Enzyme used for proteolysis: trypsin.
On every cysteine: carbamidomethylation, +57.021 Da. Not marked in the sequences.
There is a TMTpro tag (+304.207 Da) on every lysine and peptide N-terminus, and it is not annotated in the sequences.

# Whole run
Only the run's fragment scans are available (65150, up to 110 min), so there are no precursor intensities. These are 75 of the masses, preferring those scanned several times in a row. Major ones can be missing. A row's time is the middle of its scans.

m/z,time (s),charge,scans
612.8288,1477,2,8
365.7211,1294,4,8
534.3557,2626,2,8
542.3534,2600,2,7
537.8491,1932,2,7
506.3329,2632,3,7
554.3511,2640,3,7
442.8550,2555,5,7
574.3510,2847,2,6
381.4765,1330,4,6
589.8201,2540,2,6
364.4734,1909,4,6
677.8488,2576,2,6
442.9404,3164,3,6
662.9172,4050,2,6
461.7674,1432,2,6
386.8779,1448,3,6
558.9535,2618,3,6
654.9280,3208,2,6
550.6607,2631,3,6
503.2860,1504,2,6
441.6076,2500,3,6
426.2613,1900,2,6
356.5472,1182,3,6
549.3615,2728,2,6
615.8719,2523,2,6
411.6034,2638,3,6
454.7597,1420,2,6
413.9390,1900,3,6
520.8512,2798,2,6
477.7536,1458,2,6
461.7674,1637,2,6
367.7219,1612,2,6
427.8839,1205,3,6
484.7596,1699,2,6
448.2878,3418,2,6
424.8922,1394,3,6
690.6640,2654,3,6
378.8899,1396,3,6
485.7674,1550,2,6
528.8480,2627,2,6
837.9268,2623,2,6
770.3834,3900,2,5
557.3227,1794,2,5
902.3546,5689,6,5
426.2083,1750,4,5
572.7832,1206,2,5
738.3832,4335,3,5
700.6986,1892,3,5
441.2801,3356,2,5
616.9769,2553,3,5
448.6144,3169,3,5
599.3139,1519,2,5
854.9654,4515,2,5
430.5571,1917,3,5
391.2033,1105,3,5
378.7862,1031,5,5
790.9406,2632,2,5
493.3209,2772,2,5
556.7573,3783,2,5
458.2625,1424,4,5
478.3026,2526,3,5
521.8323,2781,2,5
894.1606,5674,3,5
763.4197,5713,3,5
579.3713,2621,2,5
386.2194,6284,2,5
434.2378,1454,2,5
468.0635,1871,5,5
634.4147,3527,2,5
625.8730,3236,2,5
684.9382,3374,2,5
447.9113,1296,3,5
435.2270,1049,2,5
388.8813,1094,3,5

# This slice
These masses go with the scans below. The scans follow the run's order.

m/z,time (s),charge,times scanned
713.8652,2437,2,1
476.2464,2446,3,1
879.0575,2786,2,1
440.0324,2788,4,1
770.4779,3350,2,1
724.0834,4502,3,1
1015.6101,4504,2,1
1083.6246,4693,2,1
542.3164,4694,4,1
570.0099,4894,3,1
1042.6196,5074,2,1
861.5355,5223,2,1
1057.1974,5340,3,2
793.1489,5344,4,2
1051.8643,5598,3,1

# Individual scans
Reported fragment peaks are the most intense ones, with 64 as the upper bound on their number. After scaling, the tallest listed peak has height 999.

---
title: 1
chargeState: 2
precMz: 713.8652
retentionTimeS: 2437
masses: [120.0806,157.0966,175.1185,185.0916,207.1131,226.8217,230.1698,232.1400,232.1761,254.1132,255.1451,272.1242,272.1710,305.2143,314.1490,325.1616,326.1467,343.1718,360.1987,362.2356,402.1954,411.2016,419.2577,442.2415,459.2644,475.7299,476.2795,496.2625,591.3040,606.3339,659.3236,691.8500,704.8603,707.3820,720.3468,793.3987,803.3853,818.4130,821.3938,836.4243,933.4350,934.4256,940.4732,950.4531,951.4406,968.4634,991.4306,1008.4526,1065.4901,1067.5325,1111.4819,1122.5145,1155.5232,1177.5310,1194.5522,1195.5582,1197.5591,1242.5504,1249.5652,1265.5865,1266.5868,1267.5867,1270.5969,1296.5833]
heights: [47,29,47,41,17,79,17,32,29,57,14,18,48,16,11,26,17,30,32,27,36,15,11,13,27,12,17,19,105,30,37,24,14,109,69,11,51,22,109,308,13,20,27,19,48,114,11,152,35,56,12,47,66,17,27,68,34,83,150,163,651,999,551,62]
Interpretation: GGGDETFVQGR, probability 99%
Identified fragments:
m/z 120.0806: imm(F)
m/z 175.1185: y1
m/z 232.1400: y2
m/z 305.2143: intact tag
m/z 343.1718: y3-NH3
m/z 360.1987: y3
m/z 362.2356: b1
m/z 419.2577: b2
m/z 442.2415: y4-NH3
m/z 459.2644: y4
m/z 476.2795: b3
m/z 591.3040: b4
m/z 606.3339: y5
m/z 704.8603: prec-H2O++
m/z 707.3820: y6
m/z 720.3468: b5
m/z 793.3987: a6
m/z 803.3853: b6-H2O
m/z 818.4130: y7-H2O
m/z 821.3938: b6
m/z 836.4243: y7
m/z 933.4350: y8-H2O
m/z 934.4256: y8-NH3
m/z 940.4732: a7
m/z 950.4531: b7-H2O
m/z 968.4634: b7
m/z 1065.4901: y10
m/z 1067.5325: b8

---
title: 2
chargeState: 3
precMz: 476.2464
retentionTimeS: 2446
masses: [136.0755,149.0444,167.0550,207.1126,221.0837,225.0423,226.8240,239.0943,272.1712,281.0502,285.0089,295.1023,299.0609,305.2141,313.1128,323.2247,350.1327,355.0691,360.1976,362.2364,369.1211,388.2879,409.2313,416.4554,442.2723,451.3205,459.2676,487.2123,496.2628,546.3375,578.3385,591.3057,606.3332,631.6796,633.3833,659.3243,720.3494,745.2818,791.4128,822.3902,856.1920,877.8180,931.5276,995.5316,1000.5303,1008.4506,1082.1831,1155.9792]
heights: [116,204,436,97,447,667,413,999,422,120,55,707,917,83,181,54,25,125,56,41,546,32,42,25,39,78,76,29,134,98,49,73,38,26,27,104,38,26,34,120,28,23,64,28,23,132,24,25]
The same neutral mass as scan 1, in a different charge state and at about the same time. The peaks in common include that scan's b1, b4, b5, y3, y4 and y5.
Interpretation: GGGDETFVQGR, probability 90%
Identified fragments:
m/z 305.2141: intact tag
m/z 360.1976: y3
m/z 362.2364: b1
m/z 459.2676: y4
m/z 591.3057: b4
m/z 606.3332: y5
m/z 720.3494: b5

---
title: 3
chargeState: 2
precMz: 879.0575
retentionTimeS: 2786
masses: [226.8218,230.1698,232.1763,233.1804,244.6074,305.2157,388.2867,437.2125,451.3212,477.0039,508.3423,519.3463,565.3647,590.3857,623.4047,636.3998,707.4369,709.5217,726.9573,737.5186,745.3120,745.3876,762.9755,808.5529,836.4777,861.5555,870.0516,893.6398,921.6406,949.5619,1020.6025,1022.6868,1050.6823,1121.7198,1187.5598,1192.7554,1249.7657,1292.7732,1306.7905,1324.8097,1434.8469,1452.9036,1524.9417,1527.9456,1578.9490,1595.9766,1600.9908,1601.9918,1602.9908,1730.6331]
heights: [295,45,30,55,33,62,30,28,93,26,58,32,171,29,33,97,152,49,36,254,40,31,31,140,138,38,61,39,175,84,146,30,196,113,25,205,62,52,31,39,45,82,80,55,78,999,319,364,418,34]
Interpretation: KAIEAAGGK, probability 99%
Identified fragments:
m/z 305.2157: intact tag
m/z 451.3212: y1
m/z 508.3423: y2
m/z 565.3647: y3
m/z 636.3998: y4
m/z 707.4369: y5
m/z 709.5217: a1
m/z 737.5186: b1
m/z 808.5529: b2
m/z 836.4777: y6
m/z 870.0516: prec-H2O++
m/z 893.6398: a3
m/z 921.6406: b3
m/z 949.5619: y7
m/z 1020.6025: y8
m/z 1022.6868: a4
m/z 1050.6823: b4
m/z 1121.7198: b5
m/z 1192.7554: b6
m/z 1249.7657: b7
m/z 1306.7905: b8

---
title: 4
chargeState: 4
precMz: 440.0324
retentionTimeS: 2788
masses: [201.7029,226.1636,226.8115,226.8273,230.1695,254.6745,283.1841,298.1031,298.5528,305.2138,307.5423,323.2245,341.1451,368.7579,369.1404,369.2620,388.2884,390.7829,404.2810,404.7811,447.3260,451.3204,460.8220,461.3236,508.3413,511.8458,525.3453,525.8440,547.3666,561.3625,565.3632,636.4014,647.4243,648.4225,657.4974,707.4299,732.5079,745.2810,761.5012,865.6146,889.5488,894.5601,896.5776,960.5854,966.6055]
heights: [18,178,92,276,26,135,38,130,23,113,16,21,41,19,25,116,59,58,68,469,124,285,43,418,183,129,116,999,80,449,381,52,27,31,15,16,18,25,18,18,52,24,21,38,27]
Same neutral mass as scan 3, in a different charge state and at about the same time. Recurring here: that scan's y1, y2, y3 and y4.
Interpretation: KAIEAAGGK, probability 99%
Identified fragments:
m/z 226.1636: y1++
m/z 254.6745: y2++
m/z 283.1841: y3++
m/z 305.2138: intact tag
m/z 369.2620: b1++
m/z 404.7811: b2++
m/z 451.3204: y1
m/z 461.3236: b3++
m/z 508.3413: y2
m/z 525.8440: b4++
m/z 561.3625: b5++
m/z 565.3632: y3
m/z 636.4014: y4

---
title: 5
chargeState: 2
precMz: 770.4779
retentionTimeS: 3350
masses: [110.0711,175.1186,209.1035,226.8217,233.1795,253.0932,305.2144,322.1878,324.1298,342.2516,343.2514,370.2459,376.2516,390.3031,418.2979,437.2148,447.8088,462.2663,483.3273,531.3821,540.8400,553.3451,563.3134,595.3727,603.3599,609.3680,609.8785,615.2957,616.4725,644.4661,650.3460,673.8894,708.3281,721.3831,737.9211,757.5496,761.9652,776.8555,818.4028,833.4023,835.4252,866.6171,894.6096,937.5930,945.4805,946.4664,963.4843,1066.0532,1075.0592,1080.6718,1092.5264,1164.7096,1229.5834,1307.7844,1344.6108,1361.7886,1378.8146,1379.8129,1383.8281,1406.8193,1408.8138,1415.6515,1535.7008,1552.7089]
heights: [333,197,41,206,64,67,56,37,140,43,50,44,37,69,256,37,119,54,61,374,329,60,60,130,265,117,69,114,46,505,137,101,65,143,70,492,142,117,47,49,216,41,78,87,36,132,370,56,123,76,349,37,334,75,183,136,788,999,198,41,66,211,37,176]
Interpretation: AKEPALFR, probability 90%
Identified fragments:
m/z 175.1186: y1
m/z 305.2144: intact tag
m/z 322.1878: y2
m/z 376.2516: b1
m/z 553.3451: b5++
m/z 603.3599: y5
m/z 761.9652: prec-NH3++
m/z 937.5930: b3
m/z 1164.7096: y7
Apparently also in the isolation window: ILILHADHEQNASTSTVR/3 at m/z 770.42, with y4 462.2663, b2 531.3821, y5 563.3134, b3 644.4661, y6 650.3460, y7 721.3831, b4 757.5496, y8 835.4252, b5 894.6096, y9 963.4843, b7 1080.6718, y10 1092.5264, y11 1229.5834, y12 1344.6108, y13 1415.6515, y14 1552.7089

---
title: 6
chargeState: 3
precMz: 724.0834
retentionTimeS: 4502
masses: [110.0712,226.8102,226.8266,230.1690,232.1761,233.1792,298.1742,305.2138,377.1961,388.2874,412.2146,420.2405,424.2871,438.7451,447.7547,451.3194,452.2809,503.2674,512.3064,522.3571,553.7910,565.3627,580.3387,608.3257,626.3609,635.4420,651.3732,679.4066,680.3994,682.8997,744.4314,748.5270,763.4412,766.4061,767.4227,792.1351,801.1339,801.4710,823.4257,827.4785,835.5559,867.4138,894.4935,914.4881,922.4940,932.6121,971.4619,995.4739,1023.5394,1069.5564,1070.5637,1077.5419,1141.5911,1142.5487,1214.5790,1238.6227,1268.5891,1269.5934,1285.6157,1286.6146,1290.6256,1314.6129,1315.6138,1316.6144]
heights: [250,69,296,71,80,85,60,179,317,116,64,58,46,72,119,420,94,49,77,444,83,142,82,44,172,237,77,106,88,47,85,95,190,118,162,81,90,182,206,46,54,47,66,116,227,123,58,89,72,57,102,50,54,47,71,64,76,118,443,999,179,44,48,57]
Interpretation: GW[+3.9949]VDGVTTNPSLIAK, probability 85%
Identified fragments:
m/z 298.1742: PSL internal
m/z 305.2138: intact tag
m/z 451.3194: y1
m/z 522.3571: y2
m/z 635.4420: y3
m/z 651.3732: b3
m/z 748.5270: y4
m/z 766.4061: b4
m/z 823.4257: b5
m/z 835.5559: y5
m/z 894.4935: a6
m/z 922.4940: b6
m/z 932.6121: y6
m/z 1023.5394: b7
m/z 1238.6227: b9

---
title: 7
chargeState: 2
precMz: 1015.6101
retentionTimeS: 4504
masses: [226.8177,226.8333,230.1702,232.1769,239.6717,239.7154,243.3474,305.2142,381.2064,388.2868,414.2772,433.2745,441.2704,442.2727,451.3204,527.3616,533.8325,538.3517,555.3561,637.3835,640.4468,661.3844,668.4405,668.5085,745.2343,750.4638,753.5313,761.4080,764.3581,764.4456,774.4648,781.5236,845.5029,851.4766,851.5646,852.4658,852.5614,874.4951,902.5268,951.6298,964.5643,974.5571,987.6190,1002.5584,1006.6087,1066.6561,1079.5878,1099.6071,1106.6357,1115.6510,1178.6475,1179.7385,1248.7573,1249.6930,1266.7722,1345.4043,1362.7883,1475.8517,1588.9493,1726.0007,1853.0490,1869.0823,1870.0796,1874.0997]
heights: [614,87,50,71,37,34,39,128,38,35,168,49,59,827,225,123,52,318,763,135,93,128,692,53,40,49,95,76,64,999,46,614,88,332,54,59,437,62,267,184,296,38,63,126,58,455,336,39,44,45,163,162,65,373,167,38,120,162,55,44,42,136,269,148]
Interpretation: HILIAVDLSPESK, probability 99%
Identified fragments:
m/z 305.2142: intact tag
m/z 414.2772: a1
m/z 442.2727: b1
m/z 451.3204: y1
m/z 527.3616: a2
m/z 533.8325: b7++
m/z 538.3517: y2
m/z 555.3561: b2
m/z 640.4468: a3
m/z 668.4405: b3
m/z 753.5313: a4
m/z 764.4456: y4
m/z 781.5236: b4
m/z 851.4766: y5
m/z 852.5614: b5
m/z 951.6298: b6
m/z 964.5643: y6
m/z 1006.6087: prec-H2O++
m/z 1066.6561: b7
m/z 1079.5878: y7
m/z 1178.6475: y8
m/z 1179.7385: b8
m/z 1248.7573: b9-H2O
m/z 1249.6930: y9
m/z 1266.7722: b9
m/z 1362.7883: y10
m/z 1475.8517: y11
m/z 1588.9493: y12

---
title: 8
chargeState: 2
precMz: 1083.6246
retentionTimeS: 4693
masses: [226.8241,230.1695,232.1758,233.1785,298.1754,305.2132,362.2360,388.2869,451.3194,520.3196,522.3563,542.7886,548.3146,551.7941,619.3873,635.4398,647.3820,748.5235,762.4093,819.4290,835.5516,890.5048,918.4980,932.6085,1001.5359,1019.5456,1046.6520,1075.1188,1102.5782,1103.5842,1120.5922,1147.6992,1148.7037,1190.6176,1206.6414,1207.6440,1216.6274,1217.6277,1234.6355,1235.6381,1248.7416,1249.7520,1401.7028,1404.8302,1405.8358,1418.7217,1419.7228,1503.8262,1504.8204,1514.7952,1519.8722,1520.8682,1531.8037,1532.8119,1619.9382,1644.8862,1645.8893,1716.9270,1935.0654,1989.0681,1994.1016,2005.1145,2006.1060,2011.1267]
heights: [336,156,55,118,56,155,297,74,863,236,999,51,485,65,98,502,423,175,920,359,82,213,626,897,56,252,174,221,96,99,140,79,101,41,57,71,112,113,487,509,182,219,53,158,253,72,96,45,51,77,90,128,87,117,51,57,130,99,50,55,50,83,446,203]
Against scan 6, the neutral mass is about 3.99 Da lighter. Shared peaks include scan 6's y1, y2, y3, y4, y5 and y6. Shifted by that mass: that scan's b3 to 647.3820, b4 to 762.4093, b5 to 819.4290, b6 to 918.4980, b7 to 1019.5456.
Interpretation: GWVDGVTTNPSLIAK, probability 99%
Identified fragments:
m/z 298.1754: PSL internal
m/z 305.2132: intact tag
m/z 362.2360: b1
m/z 451.3194: y1
m/z 520.3196: a2
m/z 522.3563: y2
m/z 548.3146: b2
m/z 619.3873: a3
m/z 635.4398: y3
m/z 647.3820: b3
m/z 748.5235: y4
m/z 762.4093: b4
m/z 819.4290: b5
m/z 835.5516: y5
m/z 890.5048: a6
m/z 918.4980: b6
m/z 932.6085: y6
m/z 1001.5359: b7-H2O
m/z 1019.5456: b7
m/z 1046.6520: y7
m/z 1102.5782: b8-H2O
m/z 1103.5842: b8-H2O iso1
m/z 1120.5922: b8
m/z 1147.6992: y8
m/z 1148.7037: y8 iso1
m/z 1206.6414: a9
m/z 1207.6440: a9 iso1
m/z 1216.6274: b9-H2O
m/z 1217.6277: b9-H2O iso1
m/z 1234.6355: b9
m/z 1235.6381: b9 iso1
m/z 1248.7416: y9
m/z 1249.7520: y9 iso1
m/z 1401.7028: b11-NH3
m/z 1404.8302: y11
m/z 1405.8358: y11 iso1
m/z 1418.7217: b11
m/z 1419.7228: b11 iso1
m/z 1519.8722: y12
m/z 1520.8682: y12 iso1
m/z 1531.8037: b12
m/z 1532.8119: b12 iso1
m/z 1644.8862: b13

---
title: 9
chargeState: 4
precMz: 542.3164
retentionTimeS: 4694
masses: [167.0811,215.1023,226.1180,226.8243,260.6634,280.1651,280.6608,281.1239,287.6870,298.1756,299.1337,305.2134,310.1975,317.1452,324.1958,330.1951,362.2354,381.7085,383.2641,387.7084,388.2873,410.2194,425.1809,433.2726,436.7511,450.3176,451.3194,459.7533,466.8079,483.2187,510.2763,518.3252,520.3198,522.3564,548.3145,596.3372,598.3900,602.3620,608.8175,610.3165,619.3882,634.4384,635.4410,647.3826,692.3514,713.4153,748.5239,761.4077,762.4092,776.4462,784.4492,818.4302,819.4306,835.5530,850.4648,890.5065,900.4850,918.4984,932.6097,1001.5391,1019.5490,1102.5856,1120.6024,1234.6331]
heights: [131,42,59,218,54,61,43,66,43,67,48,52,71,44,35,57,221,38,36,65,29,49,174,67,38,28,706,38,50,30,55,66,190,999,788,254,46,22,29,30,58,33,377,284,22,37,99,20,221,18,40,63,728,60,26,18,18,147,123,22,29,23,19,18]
The same neutral mass as scan 8, in a different charge state and at about the same time. Shared peaks include that scan's b8, b9, y1, y2, y3, y4, y5 and y6.
Interpretation: GWVDGVTTNPSLIAK, probability 99%
Identified fragments:
m/z 215.1023: VD internal
m/z 280.1651: PSL-H2O internal
m/z 281.1239: NPS-H2O internal
m/z 298.1756: PSL internal
m/z 299.1337: NPS internal
m/z 305.2134: intact tag
m/z 317.1452: TTN internal
m/z 362.2354: b1
m/z 451.3194: y1
m/z 466.8079: y6++
m/z 520.3198: a2
m/z 522.3564: y2
m/z 548.3145: b2
m/z 619.3882: a3
m/z 635.4410: y3
m/z 647.3826: b3
m/z 748.5239: y4
m/z 762.4092: b4
m/z 819.4306: b5
m/z 835.5530: y5
m/z 890.5065: a6
m/z 900.4850: b6-H2O
m/z 918.4984: b6
m/z 932.6097: y6
m/z 1001.5391: b7-H2O
m/z 1019.5490: b7
m/z 1102.5856: b8-H2O
m/z 1120.6024: b8
m/z 1234.6331: b9

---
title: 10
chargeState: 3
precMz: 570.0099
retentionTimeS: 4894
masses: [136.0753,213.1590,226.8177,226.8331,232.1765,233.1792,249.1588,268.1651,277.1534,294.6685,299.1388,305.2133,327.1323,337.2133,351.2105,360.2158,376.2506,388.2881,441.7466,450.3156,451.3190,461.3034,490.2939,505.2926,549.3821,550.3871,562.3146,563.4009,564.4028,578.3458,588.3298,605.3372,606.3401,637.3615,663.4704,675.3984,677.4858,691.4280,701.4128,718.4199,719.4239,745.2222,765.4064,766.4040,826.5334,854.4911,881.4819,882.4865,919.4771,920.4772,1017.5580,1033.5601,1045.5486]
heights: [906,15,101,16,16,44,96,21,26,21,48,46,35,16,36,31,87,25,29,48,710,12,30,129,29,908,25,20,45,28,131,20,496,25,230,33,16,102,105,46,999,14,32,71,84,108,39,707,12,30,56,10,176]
Interpretation: AETLYYIVK, probability 99%
Identified fragments:
m/z 136.0753: imm(Y)
m/z 213.1590: IV internal
m/z 249.1588: LY-CO internal
m/z 277.1534: LY internal
m/z 299.1388: YY-CO internal
m/z 305.2133: intact tag
m/z 327.1323: YY internal
m/z 376.2506: b1
m/z 451.3190: y1
m/z 505.2926: b2
m/z 550.3871: y2
m/z 578.3458: a3
m/z 588.3298: b3-H2O
m/z 606.3401: b3
m/z 663.4704: y3
m/z 691.4280: a4
m/z 701.4128: b4-H2O
m/z 719.4239: b4
m/z 826.5334: y4
m/z 854.4911: a5
m/z 882.4865: b5
m/z 1017.5580: a6
m/z 1045.5486: b6
Apparently also in the isolation window: ANFEPGLILK/3 at m/z 570.69, with b2 490.2939, y2 564.4028, b3 637.3615, y3 677.4858, b4 766.4040, b6 920.4772, b7 1033.5601

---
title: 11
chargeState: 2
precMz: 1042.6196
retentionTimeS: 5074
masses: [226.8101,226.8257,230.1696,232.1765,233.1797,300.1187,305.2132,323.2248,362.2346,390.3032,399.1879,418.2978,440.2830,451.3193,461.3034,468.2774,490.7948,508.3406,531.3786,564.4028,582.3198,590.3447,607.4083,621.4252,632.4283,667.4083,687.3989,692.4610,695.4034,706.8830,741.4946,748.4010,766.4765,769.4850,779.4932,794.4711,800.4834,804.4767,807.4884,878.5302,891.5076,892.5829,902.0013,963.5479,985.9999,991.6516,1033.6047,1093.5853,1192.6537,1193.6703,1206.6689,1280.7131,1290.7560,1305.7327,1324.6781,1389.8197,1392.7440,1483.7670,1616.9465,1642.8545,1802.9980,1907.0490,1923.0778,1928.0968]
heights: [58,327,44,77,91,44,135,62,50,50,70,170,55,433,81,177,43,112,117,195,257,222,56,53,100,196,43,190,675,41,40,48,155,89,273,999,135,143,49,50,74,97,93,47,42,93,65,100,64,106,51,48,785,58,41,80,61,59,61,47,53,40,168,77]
Interpretation: YNLVPSDVISQIK, probability 99%
Identified fragments:
m/z 300.1187: PSD internal
m/z 305.2132: intact tag
m/z 399.1879: VPSD internal
m/z 440.2830: a1
m/z 451.3193: y1
m/z 468.2774: b1
m/z 564.4028: y2
m/z 582.3198: b2
m/z 667.4083: a3
m/z 692.4610: y3
m/z 695.4034: b3
m/z 766.4765: a4
m/z 779.4932: y4
m/z 794.4711: b4
m/z 892.5829: y5
m/z 991.6516: y6
m/z 1033.6047: prec-H2O++
m/z 1093.5853: b7
m/z 1192.6537: b8
m/z 1290.7560: y9
m/z 1305.7327: b9
m/z 1389.8197: y10
m/z 1616.9465: y12

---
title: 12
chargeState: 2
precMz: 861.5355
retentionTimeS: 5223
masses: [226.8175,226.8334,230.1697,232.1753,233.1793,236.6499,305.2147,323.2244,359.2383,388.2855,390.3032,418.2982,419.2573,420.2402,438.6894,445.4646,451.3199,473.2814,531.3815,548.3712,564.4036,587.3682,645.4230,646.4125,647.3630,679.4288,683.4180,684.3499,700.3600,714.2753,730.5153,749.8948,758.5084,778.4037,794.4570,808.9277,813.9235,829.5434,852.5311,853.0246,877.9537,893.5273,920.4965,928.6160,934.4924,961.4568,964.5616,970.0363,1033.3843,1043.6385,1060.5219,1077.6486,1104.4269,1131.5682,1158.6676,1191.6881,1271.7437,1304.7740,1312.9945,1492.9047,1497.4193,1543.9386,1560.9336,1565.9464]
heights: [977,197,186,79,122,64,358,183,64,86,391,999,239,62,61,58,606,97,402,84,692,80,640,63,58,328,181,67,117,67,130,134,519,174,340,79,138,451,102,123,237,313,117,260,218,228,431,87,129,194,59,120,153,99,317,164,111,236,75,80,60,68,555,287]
Interpretation: ILNIAVDDLK, probability 99%
Identified fragments:
m/z 305.2147: intact tag
m/z 390.3032: a1
m/z 418.2982: b1
m/z 451.3199: y1
m/z 531.3815: b2
m/z 564.4036: y2
m/z 645.4230: b3
m/z 679.4288: y3
m/z 730.5153: a4
m/z 758.5084: b4
m/z 794.4570: y4
m/z 829.5434: b5
m/z 852.5311: prec-H2O++
m/z 853.0246: prec-NH3++
m/z 893.5273: y5
m/z 928.6160: b6
m/z 964.5616: y6
m/z 1043.6385: b7
m/z 1077.6486: y7
m/z 1158.6676: b8
m/z 1191.6881: y8
m/z 1271.7437: b9
m/z 1304.7740: y9

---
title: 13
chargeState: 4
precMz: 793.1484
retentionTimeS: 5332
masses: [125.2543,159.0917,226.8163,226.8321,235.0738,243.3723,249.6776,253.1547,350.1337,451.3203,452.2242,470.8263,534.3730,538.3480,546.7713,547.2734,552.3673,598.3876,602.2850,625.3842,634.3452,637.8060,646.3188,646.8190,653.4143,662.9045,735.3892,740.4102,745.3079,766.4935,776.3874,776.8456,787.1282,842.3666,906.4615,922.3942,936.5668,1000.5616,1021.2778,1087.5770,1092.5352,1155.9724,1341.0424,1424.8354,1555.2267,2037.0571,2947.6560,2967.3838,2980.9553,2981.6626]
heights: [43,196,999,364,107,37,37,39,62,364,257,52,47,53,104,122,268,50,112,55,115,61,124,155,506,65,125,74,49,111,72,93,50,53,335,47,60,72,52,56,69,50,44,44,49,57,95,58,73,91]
Interpretation: NSQTGNWQAYDMIAEGVSM[+15.9949]ITTK, probability 85%
Identified fragments:
m/z 159.0917: imm(W)
m/z 350.1337: AYD internal
m/z 451.3203: y1
m/z 552.3673: y2
m/z 634.3452: b3
m/z 653.4143: y3
m/z 735.3892: b4
m/z 766.4935: y4
m/z 906.4615: b6
m/z 936.5668: y6-CH4SO
m/z 1000.5616: y6
m/z 1092.5352: b7

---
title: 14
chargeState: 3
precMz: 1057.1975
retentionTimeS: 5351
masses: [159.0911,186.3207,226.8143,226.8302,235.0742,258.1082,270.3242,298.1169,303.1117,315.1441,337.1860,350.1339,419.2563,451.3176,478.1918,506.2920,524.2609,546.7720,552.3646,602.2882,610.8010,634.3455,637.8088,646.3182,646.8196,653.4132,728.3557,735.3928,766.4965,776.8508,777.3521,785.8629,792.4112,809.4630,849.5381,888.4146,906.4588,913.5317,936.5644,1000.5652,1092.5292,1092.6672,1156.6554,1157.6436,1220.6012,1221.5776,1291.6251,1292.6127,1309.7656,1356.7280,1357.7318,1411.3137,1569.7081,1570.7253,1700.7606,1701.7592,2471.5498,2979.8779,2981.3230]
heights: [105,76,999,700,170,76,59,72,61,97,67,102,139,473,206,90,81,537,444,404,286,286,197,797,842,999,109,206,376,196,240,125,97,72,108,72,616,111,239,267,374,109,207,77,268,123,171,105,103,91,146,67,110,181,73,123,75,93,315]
The same neutral mass as scan 13, at another charge and at about the same time. Shared peaks include that scan's b4, b6, b7, y1, y2, y3, y4 and y6.
Interpretation: NSQTGNWQAYDMIAEGVSM[+15.9949]ITTK, probability 99%
Identified fragments:
m/z 159.0911: imm(W)
m/z 258.1082: AEG internal
m/z 350.1339: AYD internal
m/z 419.2563: b1
m/z 451.3176: y1
m/z 478.1918: QAYD internal
m/z 506.2920: b2
m/z 552.3646: y2
m/z 634.3455: b3
m/z 653.4132: y3
m/z 735.3928: b4
m/z 766.4965: y4
m/z 792.4112: b5
m/z 849.5381: y5-CH4SO
m/z 906.4588: b6
m/z 913.5317: y5
m/z 936.5644: y6-CH4SO
m/z 1000.5652: y6
m/z 1092.5292: b7
m/z 1156.6554: y8
m/z 1220.6012: b8
m/z 1291.6251: b9
m/z 1356.7280: y10
m/z 1357.7318: y10 iso1
m/z 1569.7081: b11
m/z 1700.7606: b12
m/z 1701.7592: b12 iso1

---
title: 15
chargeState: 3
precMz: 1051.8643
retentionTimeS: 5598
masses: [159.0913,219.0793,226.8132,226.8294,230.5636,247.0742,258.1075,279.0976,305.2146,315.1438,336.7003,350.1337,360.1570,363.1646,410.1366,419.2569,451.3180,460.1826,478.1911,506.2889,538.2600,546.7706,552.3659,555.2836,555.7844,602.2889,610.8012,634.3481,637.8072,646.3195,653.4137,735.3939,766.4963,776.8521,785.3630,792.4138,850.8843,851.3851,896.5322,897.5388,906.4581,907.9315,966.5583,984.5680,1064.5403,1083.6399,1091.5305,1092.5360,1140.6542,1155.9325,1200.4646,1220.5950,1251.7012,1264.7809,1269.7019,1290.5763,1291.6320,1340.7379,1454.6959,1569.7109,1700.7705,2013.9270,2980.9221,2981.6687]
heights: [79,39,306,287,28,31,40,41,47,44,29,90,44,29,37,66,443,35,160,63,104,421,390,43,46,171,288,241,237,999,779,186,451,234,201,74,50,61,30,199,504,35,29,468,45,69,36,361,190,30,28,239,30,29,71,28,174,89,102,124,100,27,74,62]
Relative to scan 13, this peptide measures about 15.99 Da lighter. Recurring here: scan 13's b3, b4, b6, b7, y1, y2, y3 and y4. Moved by the same mass: scan 13's y6 to 984.5680.
Interpretation: NSQTGNWQAYDMIAEGVSMITTK, probability 99%
Identified fragments:
m/z 159.0913: imm(W)
m/z 219.0793: SM internal
m/z 247.0742: DM internal
m/z 258.1075: AEG internal
m/z 279.0976: YD internal
m/z 305.2146: intact tag
m/z 315.1438: WQ internal
m/z 350.1337: AYD internal
m/z 360.1570: DMI internal
m/z 363.1646: QAY internal
m/z 410.1366: YDM internal
m/z 419.2569: b1
m/z 451.3180: y1
m/z 478.1911: QAYD internal
m/z 506.2889: b2
m/z 552.3659: y2
m/z 634.3481: b3
m/z 653.4137: y3
m/z 735.3939: b4
m/z 766.4963: y4
m/z 792.4138: b5
m/z 897.5388: y5
m/z 906.4581: b6
m/z 966.5583: y6-H2O
m/z 984.5680: y6
m/z 1064.5403: a7
m/z 1083.6399: y7
m/z 1092.5360: b7
m/z 1140.6542: y8
m/z 1220.5950: b8
m/z 1251.7012: y9-H2O
m/z 1269.7019: y9
m/z 1291.6320: b9
m/z 1340.7379: y10
m/z 1454.6959: b10
m/z 1569.7109: b11
m/z 1700.7705: b12
m/z 2013.9270: b15

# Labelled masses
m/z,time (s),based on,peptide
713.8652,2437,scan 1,GGGDETFVQGR
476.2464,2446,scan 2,GGGDETFVQGR
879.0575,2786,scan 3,KAIEAAGGK
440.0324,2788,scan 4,KAIEAAGGK
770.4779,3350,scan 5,AKEPALFR
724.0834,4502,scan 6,GW[+3.9949]VDGVTTNPSLIAK
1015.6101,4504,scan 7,HILIAVDLSPESK
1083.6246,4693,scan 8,GWVDGVTTNPSLIAK
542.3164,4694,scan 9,GWVDGVTTNPSLIAK
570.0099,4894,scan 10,AETLYYIVK
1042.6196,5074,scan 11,YNLVPSDVISQIK
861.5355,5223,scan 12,ILNIAVDDLK
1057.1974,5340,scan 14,NSQTGNWQAYDMIAEGVSM[+15.9949]ITTK
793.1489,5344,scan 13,NSQTGNWQAYDMIAEGVSM[+15.9949]ITTK
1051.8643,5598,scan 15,NSQTGNWQAYDMIAEGVSMITTK